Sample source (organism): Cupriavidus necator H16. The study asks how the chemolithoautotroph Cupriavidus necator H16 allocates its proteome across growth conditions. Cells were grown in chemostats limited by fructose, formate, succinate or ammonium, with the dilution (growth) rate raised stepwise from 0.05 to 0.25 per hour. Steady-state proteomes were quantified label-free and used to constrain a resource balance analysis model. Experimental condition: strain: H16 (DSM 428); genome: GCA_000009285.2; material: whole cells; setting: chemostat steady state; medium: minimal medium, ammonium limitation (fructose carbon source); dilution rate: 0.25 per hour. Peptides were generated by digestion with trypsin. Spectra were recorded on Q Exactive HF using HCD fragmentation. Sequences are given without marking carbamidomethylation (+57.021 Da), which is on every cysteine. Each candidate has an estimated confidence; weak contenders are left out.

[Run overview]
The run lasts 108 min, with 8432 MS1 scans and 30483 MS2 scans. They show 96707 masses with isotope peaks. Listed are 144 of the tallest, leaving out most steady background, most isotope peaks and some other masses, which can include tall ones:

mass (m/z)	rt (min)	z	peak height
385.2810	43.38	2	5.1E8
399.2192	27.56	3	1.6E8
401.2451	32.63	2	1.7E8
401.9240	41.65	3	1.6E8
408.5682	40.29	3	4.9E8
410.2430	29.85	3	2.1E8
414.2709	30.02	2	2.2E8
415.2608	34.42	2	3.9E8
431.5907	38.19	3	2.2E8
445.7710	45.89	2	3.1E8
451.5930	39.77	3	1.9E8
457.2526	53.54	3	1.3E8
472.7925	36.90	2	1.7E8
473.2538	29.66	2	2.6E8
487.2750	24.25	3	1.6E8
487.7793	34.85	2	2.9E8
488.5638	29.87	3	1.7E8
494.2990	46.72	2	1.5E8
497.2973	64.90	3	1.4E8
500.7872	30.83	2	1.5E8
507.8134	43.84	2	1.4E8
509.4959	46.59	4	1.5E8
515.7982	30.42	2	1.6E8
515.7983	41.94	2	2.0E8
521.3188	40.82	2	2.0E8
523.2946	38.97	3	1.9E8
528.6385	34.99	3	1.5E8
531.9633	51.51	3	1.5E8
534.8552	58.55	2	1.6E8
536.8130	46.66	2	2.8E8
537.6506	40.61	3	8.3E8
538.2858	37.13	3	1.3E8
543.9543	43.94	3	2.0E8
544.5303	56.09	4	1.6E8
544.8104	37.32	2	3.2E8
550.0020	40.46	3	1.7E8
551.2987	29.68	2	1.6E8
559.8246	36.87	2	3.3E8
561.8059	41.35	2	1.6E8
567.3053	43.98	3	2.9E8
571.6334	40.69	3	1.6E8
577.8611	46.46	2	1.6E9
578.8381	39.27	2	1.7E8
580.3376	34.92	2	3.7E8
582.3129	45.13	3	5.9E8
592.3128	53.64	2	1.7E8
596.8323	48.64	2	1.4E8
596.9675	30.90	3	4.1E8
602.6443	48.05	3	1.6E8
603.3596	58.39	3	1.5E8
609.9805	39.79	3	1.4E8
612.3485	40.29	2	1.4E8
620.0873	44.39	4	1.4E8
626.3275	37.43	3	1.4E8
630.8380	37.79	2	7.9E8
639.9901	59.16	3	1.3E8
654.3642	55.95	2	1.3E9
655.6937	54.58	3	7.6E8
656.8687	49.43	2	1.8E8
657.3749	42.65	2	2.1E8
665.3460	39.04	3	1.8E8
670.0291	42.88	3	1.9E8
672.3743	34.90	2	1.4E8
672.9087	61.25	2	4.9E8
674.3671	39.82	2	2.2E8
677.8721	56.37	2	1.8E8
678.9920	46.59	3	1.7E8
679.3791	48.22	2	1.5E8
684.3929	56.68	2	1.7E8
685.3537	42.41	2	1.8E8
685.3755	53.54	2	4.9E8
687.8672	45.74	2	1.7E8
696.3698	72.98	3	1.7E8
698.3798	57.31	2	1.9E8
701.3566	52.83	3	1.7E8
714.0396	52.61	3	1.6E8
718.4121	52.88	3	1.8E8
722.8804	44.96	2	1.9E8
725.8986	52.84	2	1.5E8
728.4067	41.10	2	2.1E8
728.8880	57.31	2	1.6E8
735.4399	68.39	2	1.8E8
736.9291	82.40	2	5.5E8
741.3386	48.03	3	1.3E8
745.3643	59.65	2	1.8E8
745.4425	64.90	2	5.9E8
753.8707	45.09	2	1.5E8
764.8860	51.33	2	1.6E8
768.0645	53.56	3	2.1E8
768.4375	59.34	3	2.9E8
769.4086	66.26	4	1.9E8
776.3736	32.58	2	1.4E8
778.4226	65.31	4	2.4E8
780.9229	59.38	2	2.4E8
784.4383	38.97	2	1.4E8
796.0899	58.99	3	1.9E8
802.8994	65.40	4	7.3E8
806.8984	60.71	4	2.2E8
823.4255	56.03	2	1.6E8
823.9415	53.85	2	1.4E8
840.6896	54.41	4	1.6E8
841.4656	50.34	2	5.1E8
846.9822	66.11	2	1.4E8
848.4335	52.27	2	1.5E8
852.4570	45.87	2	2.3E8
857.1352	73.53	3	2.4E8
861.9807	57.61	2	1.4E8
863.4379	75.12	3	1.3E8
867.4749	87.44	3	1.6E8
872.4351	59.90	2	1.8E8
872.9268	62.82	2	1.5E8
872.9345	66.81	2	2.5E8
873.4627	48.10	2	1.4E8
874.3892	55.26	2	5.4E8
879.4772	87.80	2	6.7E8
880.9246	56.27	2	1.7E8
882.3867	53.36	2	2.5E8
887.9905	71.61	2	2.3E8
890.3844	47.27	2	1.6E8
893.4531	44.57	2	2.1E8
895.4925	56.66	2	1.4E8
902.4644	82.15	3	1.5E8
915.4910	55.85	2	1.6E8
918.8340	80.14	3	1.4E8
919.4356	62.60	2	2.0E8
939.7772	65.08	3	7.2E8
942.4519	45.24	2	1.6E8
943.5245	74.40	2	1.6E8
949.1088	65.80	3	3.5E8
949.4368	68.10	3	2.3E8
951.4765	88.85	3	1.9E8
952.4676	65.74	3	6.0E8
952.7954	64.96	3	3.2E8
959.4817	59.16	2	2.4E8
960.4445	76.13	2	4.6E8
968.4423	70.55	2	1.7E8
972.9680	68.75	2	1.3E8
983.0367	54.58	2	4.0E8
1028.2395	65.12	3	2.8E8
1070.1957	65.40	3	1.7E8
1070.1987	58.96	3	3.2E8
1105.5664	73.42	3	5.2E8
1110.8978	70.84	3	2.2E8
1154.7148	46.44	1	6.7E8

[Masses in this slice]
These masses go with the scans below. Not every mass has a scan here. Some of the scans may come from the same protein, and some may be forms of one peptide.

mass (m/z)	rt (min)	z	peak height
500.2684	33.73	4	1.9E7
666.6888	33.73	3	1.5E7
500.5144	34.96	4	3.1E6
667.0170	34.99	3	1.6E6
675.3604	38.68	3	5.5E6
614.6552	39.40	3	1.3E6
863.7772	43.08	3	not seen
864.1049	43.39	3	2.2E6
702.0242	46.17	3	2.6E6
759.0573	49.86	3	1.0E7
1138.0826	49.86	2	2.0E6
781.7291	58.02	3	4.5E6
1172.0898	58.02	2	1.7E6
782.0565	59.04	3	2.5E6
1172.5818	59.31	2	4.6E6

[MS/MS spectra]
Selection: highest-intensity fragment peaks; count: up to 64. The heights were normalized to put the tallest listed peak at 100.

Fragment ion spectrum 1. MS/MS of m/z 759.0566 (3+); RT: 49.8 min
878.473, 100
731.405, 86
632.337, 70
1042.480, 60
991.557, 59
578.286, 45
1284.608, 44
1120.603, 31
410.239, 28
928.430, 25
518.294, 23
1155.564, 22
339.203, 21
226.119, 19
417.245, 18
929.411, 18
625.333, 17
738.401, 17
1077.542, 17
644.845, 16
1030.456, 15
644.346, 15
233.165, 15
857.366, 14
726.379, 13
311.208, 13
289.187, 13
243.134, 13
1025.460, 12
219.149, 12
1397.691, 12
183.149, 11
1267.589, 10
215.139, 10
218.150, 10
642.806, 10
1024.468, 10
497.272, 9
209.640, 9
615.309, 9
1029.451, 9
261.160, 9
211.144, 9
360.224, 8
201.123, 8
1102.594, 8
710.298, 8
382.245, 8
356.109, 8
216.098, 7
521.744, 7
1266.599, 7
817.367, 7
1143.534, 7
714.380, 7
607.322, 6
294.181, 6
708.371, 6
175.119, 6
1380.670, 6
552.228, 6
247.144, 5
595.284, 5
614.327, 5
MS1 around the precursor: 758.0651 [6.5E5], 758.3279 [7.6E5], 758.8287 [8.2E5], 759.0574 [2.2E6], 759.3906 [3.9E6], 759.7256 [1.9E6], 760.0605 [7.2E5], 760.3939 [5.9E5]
Rank 1: PGAIASQTSDNLELFVNTGAAAK (confidence 0.99)
Protein: ABC transporter substrate-binding protein (H16_A1399, Q0KBT6)
Peak assignments: 201.123 is y2-NH3, 215.139 is int. LE-CO, 216.098 is int. SQ, 218.150 is y2, 219.149 is int. FV-CO, 226.119 is b3, 233.165 is int. LF-CO, 243.134 is int. LE, 247.144 is int. FV, 261.160 is int. LF, 289.187 is y3, 311.208 is a4, 339.203 is b4, 360.224 is y4, 382.245 is a5, 410.239 is b5, 417.245 is y5, 497.272 is b6, 518.294 is y6, 607.322 is b7-H2O, 614.327 is y7-H2O, 615.309 is y7-NH3, 625.333 is b7, 632.337 is y7, 708.371 is b8-H2O, 714.380 is y8-NH3, 726.379 is b8, 731.405 is y8, 878.473 is y9, 928.430 is b10, 991.557 is y10, 1024.468 is b11-H2O, 1025.460 is b11-NH3, 1042.480 is b11, 1102.594 is y11-H2O, 1120.603 is y11, 1155.564 is b12, 1266.599 is b13-H2O, 1267.589 is b13-NH3, 1284.608 is b13, 1380.670 is b14-NH3, 1397.691 is b14

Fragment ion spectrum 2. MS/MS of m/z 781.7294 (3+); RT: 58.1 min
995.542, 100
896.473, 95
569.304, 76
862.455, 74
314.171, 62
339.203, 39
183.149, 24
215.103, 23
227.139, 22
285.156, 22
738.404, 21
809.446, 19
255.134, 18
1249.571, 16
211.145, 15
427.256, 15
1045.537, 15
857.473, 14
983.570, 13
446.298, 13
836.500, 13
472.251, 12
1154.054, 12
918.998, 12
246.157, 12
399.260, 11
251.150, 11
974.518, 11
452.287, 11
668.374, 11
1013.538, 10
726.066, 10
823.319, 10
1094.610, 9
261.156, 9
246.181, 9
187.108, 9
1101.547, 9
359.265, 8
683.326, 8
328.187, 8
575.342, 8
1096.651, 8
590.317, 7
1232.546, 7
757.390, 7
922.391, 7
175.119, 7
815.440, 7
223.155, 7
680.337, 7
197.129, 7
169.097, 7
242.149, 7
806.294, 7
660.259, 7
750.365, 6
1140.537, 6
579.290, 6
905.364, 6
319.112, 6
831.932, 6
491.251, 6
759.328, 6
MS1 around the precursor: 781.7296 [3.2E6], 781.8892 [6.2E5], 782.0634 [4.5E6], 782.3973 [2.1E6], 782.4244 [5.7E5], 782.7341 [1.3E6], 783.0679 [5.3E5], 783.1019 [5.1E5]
Rank 1: VDVIYTNTDNNVVSAYESLVK (confidence 0.99)
Protein: ABC transporter substrate-binding protein (H16_A1399, Q0KBT6)
Peak assignments: 187.108 is a2, 215.103 is b2, 246.181 is y2, 314.171 is b3, 328.187 is int. DVI, 359.265 is y3, 399.260 is a4, 427.256 is b4, 446.298 is y4, 491.251 is int. DVIY, 575.342 is y5, 590.317 is b5, 738.404 is y6, 809.446 is y7, 896.473 is y8, 995.542 is y9, 1094.610 is y10, 1232.546 is b11-NH3, 1249.571 is b11
Probably mixed in: HLGEAATFTTPLLMHIAEEDEFVPPEAR [z=4] - 175.119 is y1, 246.157 is y2, 251.150 is b2, 472.251 is y4, 569.304 is y5, 579.290 is b6, 668.374 is y6, 680.337 is b7, 815.440 is y7

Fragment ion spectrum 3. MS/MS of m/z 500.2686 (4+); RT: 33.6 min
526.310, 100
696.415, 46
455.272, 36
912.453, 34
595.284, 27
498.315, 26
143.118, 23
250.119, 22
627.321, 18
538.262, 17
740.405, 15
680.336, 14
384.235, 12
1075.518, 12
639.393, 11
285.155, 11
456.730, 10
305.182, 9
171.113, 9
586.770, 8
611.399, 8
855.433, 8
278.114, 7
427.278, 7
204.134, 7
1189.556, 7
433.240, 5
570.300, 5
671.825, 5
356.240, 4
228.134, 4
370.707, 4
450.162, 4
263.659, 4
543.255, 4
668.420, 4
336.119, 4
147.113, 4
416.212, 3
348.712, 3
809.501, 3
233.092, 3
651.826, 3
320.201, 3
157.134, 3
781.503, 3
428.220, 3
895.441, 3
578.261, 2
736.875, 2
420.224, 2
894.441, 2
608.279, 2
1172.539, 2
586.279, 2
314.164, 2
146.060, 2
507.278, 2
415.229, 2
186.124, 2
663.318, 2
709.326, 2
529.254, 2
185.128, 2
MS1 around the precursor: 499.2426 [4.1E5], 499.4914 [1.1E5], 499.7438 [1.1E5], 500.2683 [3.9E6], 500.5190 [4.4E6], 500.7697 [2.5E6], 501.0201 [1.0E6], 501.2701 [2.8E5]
Rank 1: RGAVAALGINYGDLGHQTGK (confidence 0.99)
Protein: ABC transporter substrate-binding protein (H16_A1399, Q0KBT6)
Peak assignments: 143.118 is int. AV-CO, 147.113 is y1, 157.134 is int. AL-CO, 171.113 is int. AV, 185.128 is int. AL, 186.124 is y2-H2O, 204.134 is y2, 228.134 is int. IN, 250.119 is int. NY-CO, 263.659 is b6^2, 278.114 is int. NY, 285.155 is int. GIN, 305.182 is y3, 314.164 is y6^2, 320.201 is b7^2, 336.119 is int. YGD, 348.712 is b8^2, 356.240 is a4, 370.707 is y7^2, 384.235 is b4, 415.229 is y4-H2O, 416.212 is y4-NH3, 427.278 is a5, 428.220 is y8^2, 433.240 is y4, 450.162 is int. NYGD, 455.272 is b5, 456.730 is y9^2, 498.315 is a6, 526.310 is b6, 529.254 is y10-H2O^2, 538.262 is y10^2, 570.300 is y5, 586.279 is y11-H2O^2, 586.770 is y11-NH3^2, 595.284 is y11^2, 611.399 is a7, 627.321 is y6, 639.393 is b7, 651.826 is y12^2, 668.420 is a8, 671.825 is y13-NH3^2, 680.336 is y13^2, 696.415 is b8, 736.875 is y14^2, 740.405 is y7, 781.503 is a9, 809.501 is b9, 855.433 is y8, 894.441 is y9-H2O, 895.441 is y9-H2O iso1, 912.453 is y9, 1075.518 is y10, 1172.539 is y11-NH3, 1189.556 is y11

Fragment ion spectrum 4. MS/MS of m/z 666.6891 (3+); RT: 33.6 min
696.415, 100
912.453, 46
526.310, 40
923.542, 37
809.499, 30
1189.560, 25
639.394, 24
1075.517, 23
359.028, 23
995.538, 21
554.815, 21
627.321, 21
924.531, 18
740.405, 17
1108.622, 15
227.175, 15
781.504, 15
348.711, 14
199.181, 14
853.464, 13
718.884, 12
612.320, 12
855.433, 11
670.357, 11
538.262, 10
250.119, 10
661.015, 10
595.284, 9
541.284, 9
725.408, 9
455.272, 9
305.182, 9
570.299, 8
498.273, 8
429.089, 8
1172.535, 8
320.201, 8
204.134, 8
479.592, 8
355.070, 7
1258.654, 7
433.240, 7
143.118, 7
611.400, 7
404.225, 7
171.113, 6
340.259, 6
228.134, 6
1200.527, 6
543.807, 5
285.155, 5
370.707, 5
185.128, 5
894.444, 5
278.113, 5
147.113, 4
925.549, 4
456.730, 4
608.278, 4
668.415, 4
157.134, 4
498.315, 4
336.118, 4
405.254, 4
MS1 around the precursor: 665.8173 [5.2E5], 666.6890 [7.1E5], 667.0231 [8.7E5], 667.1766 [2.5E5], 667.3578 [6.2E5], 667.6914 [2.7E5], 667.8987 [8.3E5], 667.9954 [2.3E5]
The same neutral mass as scan 3, at another charge and at about the same time. Shared peaks include scan 3's y7^2, y8, y9, y9^2, y10, y10^2, y11 and y11^2.
Rank 1: RGAVAALGINYGDLGHQTGK (confidence 0.99)
Protein: ABC transporter substrate-binding protein (H16_A1399, Q0KBT6)
Peak assignments: 143.118 is int. AV-CO, 147.113 is y1, 157.134 is int. AL-CO, 171.113 is int. AV, 185.128 is int. AL, 204.134 is y2, 228.134 is int. IN, 250.119 is int. NY-CO, 278.113 is int. NY, 285.155 is int. GIN, 305.182 is y3, 320.201 is b7^2, 336.118 is int. YGD, 348.711 is b8^2, 370.707 is y7^2, 405.254 is b9^2, 433.240 is y4, 455.272 is b5, 456.730 is y9^2, 498.315 is a6, 526.310 is b6, 538.262 is y10^2, 543.807 is b11^2, 570.299 is y5, 595.284 is y11^2, 611.400 is a7, 627.321 is y6, 639.394 is b7, 661.015 is prec-NH3^3, 696.415 is b8, 740.405 is y7, 781.504 is a9, 809.499 is b9, 855.433 is y8, 894.444 is y9-H2O, 912.453 is y9, 923.542 is b10, 1075.517 is y10, 1172.535 is y11-NH3, 1189.560 is y11, 1258.654 is b13

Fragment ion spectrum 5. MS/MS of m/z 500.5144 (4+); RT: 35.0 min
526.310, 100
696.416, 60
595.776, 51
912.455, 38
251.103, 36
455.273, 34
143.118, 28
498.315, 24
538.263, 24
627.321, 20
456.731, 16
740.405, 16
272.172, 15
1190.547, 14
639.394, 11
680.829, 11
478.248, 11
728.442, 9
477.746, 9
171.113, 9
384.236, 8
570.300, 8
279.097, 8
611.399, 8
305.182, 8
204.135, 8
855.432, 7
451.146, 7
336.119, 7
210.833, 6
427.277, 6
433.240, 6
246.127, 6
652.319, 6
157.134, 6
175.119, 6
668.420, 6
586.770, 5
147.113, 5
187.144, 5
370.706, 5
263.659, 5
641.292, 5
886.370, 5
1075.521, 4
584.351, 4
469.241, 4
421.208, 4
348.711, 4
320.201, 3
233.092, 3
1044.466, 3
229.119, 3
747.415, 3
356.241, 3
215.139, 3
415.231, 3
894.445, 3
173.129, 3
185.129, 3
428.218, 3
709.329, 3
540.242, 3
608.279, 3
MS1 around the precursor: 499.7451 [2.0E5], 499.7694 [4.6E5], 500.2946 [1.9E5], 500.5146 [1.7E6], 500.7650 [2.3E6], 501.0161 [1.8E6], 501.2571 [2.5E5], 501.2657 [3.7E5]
Relative to scan 4, the neutral mass is about 0.98 Da heavier. Shared peaks include that scan's y6, y7, y7^2, y8, y9, y9^2, y10 and y10^2. Moved by the same mass, divided by the ion's charge: scan 4's y11 to 1190.547, y11^2 to 595.776.
Rank 1: RGAVAALGIN[+0.9840]YGDLGHQTGK (confidence 0.99)
Protein: ABC transporter substrate-binding protein (H16_A1399, Q0KBT6)
Peak assignments: 143.118 is int. AV-CO, 147.113 is y1, 157.134 is int. AL-CO, 171.113 is int. AV, 185.129 is int. AL, 204.135 is y2, 229.119 is int. IN[+0.9840], 251.103 is int. N[+0.9840]Y-CO, 263.659 is b6^2, 279.097 is int. N[+0.9840]Y, 305.182 is y3, 320.201 is b7^2, 336.119 is int. N[+0.9840]YG, 348.711 is b8^2, 356.241 is a4, 370.706 is y7^2, 384.236 is b4, 415.231 is y4-H2O, 427.277 is a5, 428.218 is y8^2, 433.240 is y4, 451.146 is int. N[+0.9840]YGD, 455.273 is b5, 456.731 is y9^2, 498.315 is a6, 526.310 is b6, 538.263 is y10^2, 570.300 is y5, 586.770 is y11-H2O^2, 595.776 is y11^2, 611.399 is a7, 627.321 is y6, 639.394 is b7, 652.319 is y12^2, 668.420 is a8, 680.829 is y13^2, 696.416 is b8, 740.405 is y7, 855.432 is y8, 894.445 is y9-H2O, 912.455 is y9, 1075.521 is y10, 1190.547 is y11

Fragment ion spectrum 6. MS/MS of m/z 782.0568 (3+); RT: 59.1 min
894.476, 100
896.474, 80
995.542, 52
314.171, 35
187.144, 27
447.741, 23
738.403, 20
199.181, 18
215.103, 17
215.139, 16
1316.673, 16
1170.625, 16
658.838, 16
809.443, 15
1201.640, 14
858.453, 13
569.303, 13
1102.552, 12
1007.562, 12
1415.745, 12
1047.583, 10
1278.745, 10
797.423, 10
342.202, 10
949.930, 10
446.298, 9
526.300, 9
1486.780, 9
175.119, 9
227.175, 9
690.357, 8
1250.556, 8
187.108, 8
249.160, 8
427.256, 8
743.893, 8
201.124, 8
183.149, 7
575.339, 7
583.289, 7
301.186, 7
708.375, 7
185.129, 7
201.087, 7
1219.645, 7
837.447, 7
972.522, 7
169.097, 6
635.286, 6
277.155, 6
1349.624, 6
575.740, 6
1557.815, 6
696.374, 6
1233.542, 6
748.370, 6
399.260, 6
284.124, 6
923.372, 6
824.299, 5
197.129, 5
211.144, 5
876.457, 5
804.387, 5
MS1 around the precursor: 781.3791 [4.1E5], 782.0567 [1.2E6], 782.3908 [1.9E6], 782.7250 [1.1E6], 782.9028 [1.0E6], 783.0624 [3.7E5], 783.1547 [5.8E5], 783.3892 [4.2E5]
Rank 1: VDVIYTN[+0.9840]TDNNVVSAYESLVK (confidence 0.40); alternatively VDVIYTNTDN[+0.9840]NVVSAYESLVK (confidence 0.30); alternatively VDVIYTNTDNN[+0.9840]VVSAYESLVK (confidence 0.25)
Protein: ABC transporter substrate-binding protein (H16_A1399, Q0KBT6)
Peak assignments (best match): 187.108 is a2, 215.103 is b2, 215.139 is y4-NH3^2, 314.171 is b3, 399.260 is a4, 427.256 is b4, 446.298 is y4, 575.339 is y5, 738.403 is y6, 809.443 is y7, 896.474 is y8, 995.542 is y9, 1250.556 is b11, 1349.624 is b12

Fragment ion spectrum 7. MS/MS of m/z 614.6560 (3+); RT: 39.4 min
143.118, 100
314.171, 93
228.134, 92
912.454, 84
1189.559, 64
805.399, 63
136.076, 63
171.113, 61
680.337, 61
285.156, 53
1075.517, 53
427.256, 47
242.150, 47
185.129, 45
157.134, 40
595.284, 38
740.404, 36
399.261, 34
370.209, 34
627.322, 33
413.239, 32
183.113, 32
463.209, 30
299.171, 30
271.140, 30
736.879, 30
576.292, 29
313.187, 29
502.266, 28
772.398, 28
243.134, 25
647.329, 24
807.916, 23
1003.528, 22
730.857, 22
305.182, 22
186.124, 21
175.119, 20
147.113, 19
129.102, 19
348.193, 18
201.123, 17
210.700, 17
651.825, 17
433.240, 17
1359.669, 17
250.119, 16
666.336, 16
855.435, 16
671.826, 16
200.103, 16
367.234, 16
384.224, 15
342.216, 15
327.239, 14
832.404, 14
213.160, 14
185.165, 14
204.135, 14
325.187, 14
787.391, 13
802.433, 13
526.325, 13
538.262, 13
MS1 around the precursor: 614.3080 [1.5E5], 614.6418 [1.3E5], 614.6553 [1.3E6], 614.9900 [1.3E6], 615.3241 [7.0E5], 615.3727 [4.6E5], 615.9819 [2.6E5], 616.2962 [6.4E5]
Against scan 3, this peptide measures about 156.10 Da lighter. Recurring here: that scan's y9, y10, y10^2, y11, y11^2, y12^2, y13^2 and y14^2. Moved by the same mass: scan 3's b4 to 228.134 (b3 here), b5 to 299.171 (b4 here), b6 to 370.209 (b5 here).
Rank 1: GAVAALGINYGDLGHQTGK (confidence 0.99)
Protein: ABC transporter substrate-binding protein (H16_A1399, Q0KBT6)
Peak assignments: 129.102 is y1-H2O, 136.076 is Y immonium, 143.118 is int. AV-CO, 147.113 is y1, 171.113 is int. AV, 186.124 is y2-H2O, 204.135 is y2, 228.134 is b3, 242.150 is int. AVA, 285.156 is int. GIN, 299.171 is b4, 305.182 is y3, 313.187 is int. AVAA, 342.216 is a5, 370.209 is b5, 433.240 is y4, 538.262 is y10^2, 595.284 is y11^2, 627.322 is y6, 651.825 is y12^2, 671.826 is y13-NH3^2, 680.337 is y13^2, 736.879 is y14^2, 740.404 is y7, 772.398 is y15^2, 807.916 is y16^2, 855.435 is y8, 912.454 is y9, 1075.517 is y10, 1189.559 is y11, 1359.669 is y13
Probably mixed in: IAYVTGGM[+15.9949]GGIGTAICQR [z=3] - 175.119 is y1, 185.129 is b2, 348.193 is b3, 463.209 is y3, 576.292 is y4, 647.329 is y5, 805.399 is y7

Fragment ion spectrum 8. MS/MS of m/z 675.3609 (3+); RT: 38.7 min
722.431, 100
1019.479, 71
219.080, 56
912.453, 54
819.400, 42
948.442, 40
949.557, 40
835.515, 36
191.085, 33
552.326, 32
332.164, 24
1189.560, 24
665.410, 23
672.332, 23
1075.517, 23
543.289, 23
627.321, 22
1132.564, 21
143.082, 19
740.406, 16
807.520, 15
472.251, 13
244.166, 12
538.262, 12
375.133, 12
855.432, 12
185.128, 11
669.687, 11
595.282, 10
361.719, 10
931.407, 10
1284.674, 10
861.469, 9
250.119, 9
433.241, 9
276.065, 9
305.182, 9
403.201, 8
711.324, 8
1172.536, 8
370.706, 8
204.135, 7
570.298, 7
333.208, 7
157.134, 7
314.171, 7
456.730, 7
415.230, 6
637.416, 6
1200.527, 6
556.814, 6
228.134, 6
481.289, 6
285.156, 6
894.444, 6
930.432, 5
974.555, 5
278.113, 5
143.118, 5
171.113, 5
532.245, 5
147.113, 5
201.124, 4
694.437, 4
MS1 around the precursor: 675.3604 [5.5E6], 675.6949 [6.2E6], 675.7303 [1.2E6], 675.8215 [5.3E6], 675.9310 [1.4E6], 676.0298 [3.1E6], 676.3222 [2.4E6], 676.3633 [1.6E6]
Rank 1: [+26.0157]-RGAVAALGINYGDLGHQTGK (confidence 0.40); alternatively other (confidence 0.60)
Protein: ABC transporter substrate-binding protein (H16_A1399, Q0KBT6), if the peptide is right
Peak assignments: 143.082 is int. AA, 143.118 is int. AV-CO, 147.113 is y1, 157.134 is int. AL-CO, 171.113 is int. AV, 185.128 is int. AL, 204.135 is y2, 228.134 is int. IN, 250.119 is int. NY-CO, 278.113 is int. NY, 285.156 is int. GIN, 305.182 is y3, 333.208 is b7^2, 361.719 is b8^2, 370.706 is y7^2, 415.230 is y4-H2O, 433.241 is y4, 456.730 is y9^2, 481.289 is b5, 538.262 is y10^2, 552.326 is b6, 556.814 is b11^2, 570.298 is y5, 595.282 is y11^2, 627.321 is y6, 637.416 is a7, 665.410 is b7, 669.687 is prec-NH3^3, 694.437 is a8, 722.431 is b8, 740.406 is y7, 807.520 is a9, 835.515 is b9, 855.432 is y8, 894.444 is y9-H2O, 912.453 is y9, 949.557 is b10, 1075.517 is y10, 1172.536 is y11-NH3, 1189.560 is y11, 1284.674 is b13

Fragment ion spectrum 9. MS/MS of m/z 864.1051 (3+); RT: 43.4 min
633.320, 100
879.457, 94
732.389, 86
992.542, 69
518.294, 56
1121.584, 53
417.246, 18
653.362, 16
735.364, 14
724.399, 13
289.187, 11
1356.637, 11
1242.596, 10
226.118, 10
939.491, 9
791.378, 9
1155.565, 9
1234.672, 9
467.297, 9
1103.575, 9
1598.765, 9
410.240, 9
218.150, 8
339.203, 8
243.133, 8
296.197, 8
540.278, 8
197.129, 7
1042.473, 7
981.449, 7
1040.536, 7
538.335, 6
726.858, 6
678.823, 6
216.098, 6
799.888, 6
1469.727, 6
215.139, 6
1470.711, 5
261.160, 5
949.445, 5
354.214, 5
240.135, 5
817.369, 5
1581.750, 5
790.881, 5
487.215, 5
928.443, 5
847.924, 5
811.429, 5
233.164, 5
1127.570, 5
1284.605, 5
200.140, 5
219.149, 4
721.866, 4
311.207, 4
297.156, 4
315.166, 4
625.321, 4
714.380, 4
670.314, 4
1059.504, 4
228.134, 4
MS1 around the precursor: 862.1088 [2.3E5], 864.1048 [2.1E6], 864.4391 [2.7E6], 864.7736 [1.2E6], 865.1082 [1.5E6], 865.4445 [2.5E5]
Compared with scan 1, this peptide measures about 315.15 Da heavier. Shared peaks include that scan's y2, y3, y5 and y6.
Rank 1: GEKPGAIASQTSDNLELFVN[+0.9840]TGAAAK (confidence 0.99)
Protein: ABC transporter substrate-binding protein (H16_A1399, Q0KBT6)
Peak assignments: 200.140 is y2-H2O, 215.139 is int. LE-CO, 216.098 is int. SQ, 218.150 is y2, 226.118 is b5-H2O^2, 228.134 is int. NL, 233.164 is int. LF-CO, 243.133 is int. LE, 261.160 is int. LF, 289.187 is y3, 297.156 is b3-H2O, 315.166 is b3, 339.203 is int. PGAI, 354.214 is int. KPGA, 410.240 is int. PGAIA, 417.246 is y5, 518.294 is y6, 540.278 is b6, 633.320 is y7, 653.362 is b7, 670.314 is b14-NH3^2, 678.823 is b14^2, 714.380 is y8-H2O, 724.399 is b8, 726.858 is b15-NH3^2, 732.389 is y8, 735.364 is b15^2, 790.881 is b16-H2O^2, 791.378 is b16-NH3^2, 799.888 is b16^2, 811.429 is b9, 879.457 is y9, 939.491 is b10, 992.542 is y10, 1040.536 is b11, 1103.575 is y11-H2O, 1121.584 is y11, 1127.570 is b12, 1234.672 is y12, 1242.596 is b13, 1356.637 is b14, 1469.727 is b15, 1581.750 is b16-NH3, 1598.765 is b16

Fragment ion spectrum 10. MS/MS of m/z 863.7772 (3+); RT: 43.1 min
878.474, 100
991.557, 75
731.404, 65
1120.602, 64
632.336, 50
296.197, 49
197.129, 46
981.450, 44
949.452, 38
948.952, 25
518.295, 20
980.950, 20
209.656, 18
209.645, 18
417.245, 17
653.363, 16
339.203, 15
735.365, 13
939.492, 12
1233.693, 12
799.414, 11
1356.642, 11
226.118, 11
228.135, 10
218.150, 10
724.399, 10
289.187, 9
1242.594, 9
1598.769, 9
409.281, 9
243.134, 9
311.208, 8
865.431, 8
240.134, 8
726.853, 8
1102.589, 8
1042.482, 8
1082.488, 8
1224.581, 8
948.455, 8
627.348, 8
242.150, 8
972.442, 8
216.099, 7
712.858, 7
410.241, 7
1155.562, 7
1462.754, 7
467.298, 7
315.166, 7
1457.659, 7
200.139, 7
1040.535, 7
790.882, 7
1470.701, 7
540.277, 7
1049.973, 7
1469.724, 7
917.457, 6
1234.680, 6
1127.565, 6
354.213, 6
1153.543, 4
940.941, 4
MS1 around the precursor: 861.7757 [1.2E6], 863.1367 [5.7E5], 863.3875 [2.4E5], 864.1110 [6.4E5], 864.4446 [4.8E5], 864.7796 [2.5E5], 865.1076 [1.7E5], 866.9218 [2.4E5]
Compared with scan 9, this peptide measures about 0.98 Da lighter. The peaks in common include scan 9's b14, b15, b15^2, b16, y2, y3, y5 and y6. Shifted by that mass: scan 9's y7 to 632.336, y8 to 731.404, y9 to 878.474, y10 to 991.557, y11 to 1120.602.
Rank 1: GEKPGAIASQTSDNLELFVNTGAAAK (confidence 0.99)
Protein: ABC transporter substrate-binding protein (H16_A1399, Q0KBT6)
Peak assignments: 200.139 is y2-H2O, 216.099 is int. SQ, 218.150 is y2, 226.118 is b5-H2O^2, 228.135 is int. NL, 242.150 is int. GAI, 243.134 is int. LE, 289.187 is y3, 315.166 is b3, 339.203 is int. PGAI, 354.213 is int. KPGA, 410.241 is int. PGAIA, 417.245 is y5, 518.295 is y6, 540.277 is b6, 632.336 is y7, 653.363 is b7, 724.399 is b8, 726.853 is b15-NH3^2, 731.404 is y8, 735.365 is b15^2, 790.882 is b16-H2O^2, 878.474 is y9, 939.492 is b10, 991.557 is y10, 1040.535 is b11, 1102.589 is y11-H2O, 1120.602 is y11, 1127.565 is b12, 1224.581 is b13-H2O, 1233.693 is y12, 1242.594 is b13, 1356.642 is b14, 1462.754 is y14, 1469.724 is b15, 1598.769 is b16

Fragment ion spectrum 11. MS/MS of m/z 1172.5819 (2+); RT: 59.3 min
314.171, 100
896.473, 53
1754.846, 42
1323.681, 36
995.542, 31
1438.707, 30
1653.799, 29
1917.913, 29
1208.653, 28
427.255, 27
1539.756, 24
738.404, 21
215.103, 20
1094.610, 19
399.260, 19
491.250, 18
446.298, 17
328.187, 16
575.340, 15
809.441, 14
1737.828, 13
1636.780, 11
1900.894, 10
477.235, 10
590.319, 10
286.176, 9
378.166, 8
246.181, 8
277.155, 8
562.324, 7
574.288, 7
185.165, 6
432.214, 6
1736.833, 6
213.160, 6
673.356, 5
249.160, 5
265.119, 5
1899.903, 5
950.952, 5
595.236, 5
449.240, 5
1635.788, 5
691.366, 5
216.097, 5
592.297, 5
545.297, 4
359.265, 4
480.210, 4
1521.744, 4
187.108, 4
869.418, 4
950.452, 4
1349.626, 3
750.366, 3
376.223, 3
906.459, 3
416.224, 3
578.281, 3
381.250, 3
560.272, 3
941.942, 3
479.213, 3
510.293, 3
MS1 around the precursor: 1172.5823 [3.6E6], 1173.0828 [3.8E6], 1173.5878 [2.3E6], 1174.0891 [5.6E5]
Relative to scan 2, this peptide measures about 0.98 Da heavier. Shared peaks include that scan's y3, y4, y5, y6, y7, y8, y9 and y10.
Rank 1: VDVIYTNTDN[+0.9840]NVVSAYESLVK (confidence 0.95); alternatively VDVIYTNTDNN[+0.9840]VVSAYESLVK (confidence 0.05)
Protein: ABC transporter substrate-binding protein (H16_A1399, Q0KBT6)
Peak assignments (best match): 185.165 is int. VI-CO, 187.108 is a2, 213.160 is int. VI, 215.103 is b2, 216.097 is int. TN, 246.181 is y2, 249.160 is int. IY-CO, 265.119 is int. YT, 277.155 is int. IY, 286.176 is a3, 314.171 is b3, 328.187 is int. DVI, 359.265 is y3, 376.223 is int. VIY, 399.260 is a4, 427.255 is b4, 446.298 is y4, 480.210 is int. YTNT, 491.250 is int. DVIY, 562.324 is a5, 575.340 is y5, 590.319 is b5, 673.356 is b6-H2O, 691.366 is b6, 738.404 is y6, 809.441 is y7, 869.418 is y16-NH3^2, 896.473 is y8, 906.459 is b8, 950.452 is y17-H2O^2, 950.952 is y17-NH3^2, 995.542 is y9, 1094.610 is y10, 1208.653 is y11, 1323.681 is y12, 1349.626 is b12, 1438.707 is y13, 1521.744 is y14-H2O, 1539.756 is y14, 1635.788 is y15-H2O, 1636.780 is y15-NH3, 1653.799 is y15, 1736.833 is y16-H2O, 1737.828 is y16-NH3, 1754.846 is y16, 1899.903 is y17-H2O, 1900.894 is y17-NH3, 1917.913 is y17

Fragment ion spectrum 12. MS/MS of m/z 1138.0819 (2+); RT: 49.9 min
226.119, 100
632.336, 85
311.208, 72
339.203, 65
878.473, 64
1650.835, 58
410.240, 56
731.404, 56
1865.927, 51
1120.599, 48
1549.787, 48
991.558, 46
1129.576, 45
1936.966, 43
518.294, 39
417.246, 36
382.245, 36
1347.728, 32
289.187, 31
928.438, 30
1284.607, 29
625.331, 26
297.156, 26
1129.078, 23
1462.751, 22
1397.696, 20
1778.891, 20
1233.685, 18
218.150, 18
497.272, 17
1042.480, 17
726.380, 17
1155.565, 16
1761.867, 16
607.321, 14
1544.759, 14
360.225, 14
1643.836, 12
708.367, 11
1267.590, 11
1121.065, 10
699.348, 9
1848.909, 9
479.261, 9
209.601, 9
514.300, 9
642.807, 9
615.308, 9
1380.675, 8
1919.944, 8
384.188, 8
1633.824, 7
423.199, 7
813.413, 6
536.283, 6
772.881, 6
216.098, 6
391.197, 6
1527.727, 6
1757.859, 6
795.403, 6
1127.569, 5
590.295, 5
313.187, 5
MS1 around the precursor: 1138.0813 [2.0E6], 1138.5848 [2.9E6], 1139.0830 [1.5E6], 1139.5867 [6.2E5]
Same neutral mass as scan 1, at another charge and at about the same time. Recurring here: scan 1's y4, y5, y6, y7, y8, y9, y10 and y11.
Rank 1: PGAIASQTSDNLELFVNTGAAAK (confidence 0.99)
Protein: ABC transporter substrate-binding protein (H16_A1399, Q0KBT6)
Peak assignments: 216.098 is int. SQ, 218.150 is y2, 226.119 is b3, 289.187 is y3, 311.208 is a4, 313.187 is int. GAIA, 339.203 is b4, 360.225 is y4, 382.245 is a5, 410.240 is b5, 417.246 is y5, 479.261 is b6-H2O, 497.272 is b6, 518.294 is y6, 607.321 is b7-H2O, 615.308 is y7-NH3, 625.331 is b7, 632.336 is y7, 708.367 is b8-H2O, 726.380 is b8, 731.404 is y8, 795.403 is b9-H2O, 813.413 is b9, 878.473 is y9, 928.438 is b10, 991.558 is y10, 1042.480 is b11, 1120.599 is y11, 1127.569 is a12, 1129.078 is prec-H2O^2, 1129.576 is prec-NH3^2, 1155.565 is b12, 1233.685 is y12, 1267.590 is b13-NH3, 1284.607 is b13, 1347.728 is y13, 1380.675 is b14-NH3, 1397.696 is b14, 1462.751 is y14, 1527.727 is b15-NH3, 1544.759 is b15, 1549.787 is y15, 1643.836 is b16, 1650.835 is y16, 1757.859 is b17, 1761.867 is y17-NH3, 1778.891 is y17, 1848.909 is y18-NH3, 1865.927 is y18, 1919.944 is y19-NH3, 1936.966 is y19

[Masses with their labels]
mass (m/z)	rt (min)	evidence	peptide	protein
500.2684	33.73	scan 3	RGAVAALGINYGDLGHQTGK	ABC transporter substrate-binding protein (Q0KBT6)
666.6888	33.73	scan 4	RGAVAALGINYGDLGHQTGK	ABC transporter substrate-binding protein (Q0KBT6)
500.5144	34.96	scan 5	RGAVAALGIN[+0.9840]YGDLGHQTGK	ABC transporter substrate-binding protein (Q0KBT6)
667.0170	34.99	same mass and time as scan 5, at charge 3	RGAVAALGIN[+0.9840]YGDLGHQTGK	ABC transporter substrate-binding protein (Q0KBT6)
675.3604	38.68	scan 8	[+26.0157]-RGAVAALGINYGDLGHQTGK (only a guess)	ABC transporter substrate-binding protein (Q0KBT6), if the peptide is right
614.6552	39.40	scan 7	GAVAALGINYGDLGHQTGK	ABC transporter substrate-binding protein (Q0KBT6)
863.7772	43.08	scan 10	GEKPGAIASQTSDNLELFVNTGAAAK	ABC transporter substrate-binding protein (Q0KBT6)
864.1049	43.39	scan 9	GEKPGAIASQTSDNLELFVN[+0.9840]TGAAAK	ABC transporter substrate-binding protein (Q0KBT6)
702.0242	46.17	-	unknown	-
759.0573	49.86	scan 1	PGAIASQTSDNLELFVNTGAAAK	ABC transporter substrate-binding protein (Q0KBT6)
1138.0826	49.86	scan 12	PGAIASQTSDNLELFVNTGAAAK	ABC transporter substrate-binding protein (Q0KBT6)
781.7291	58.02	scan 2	VDVIYTNTDNNVVSAYESLVK	ABC transporter substrate-binding protein (Q0KBT6)
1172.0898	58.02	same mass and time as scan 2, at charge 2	VDVIYTNTDNNVVSAYESLVK	ABC transporter substrate-binding protein (Q0KBT6)
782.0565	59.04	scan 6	VDVIYTN[+0.9840]TDNNVVSAYESLVK (site uncertain)	ABC transporter substrate-binding protein (Q0KBT6)
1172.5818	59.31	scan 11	VDVIYTNTDN[+0.9840]NVVSAYESLVK (site uncertain)	ABC transporter substrate-binding protein (Q0KBT6)

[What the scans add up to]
- Scans 1, 2, 3, 4, 5, 6, 7, 9, 10, 11 and 12: 5 peptides of ABC transporter substrate-binding protein (H16_A1399, Q0KBT6). These scans cover residues 216-236, 255-274 and 282-307 of its 325 residues. Scan 8 may belong here too.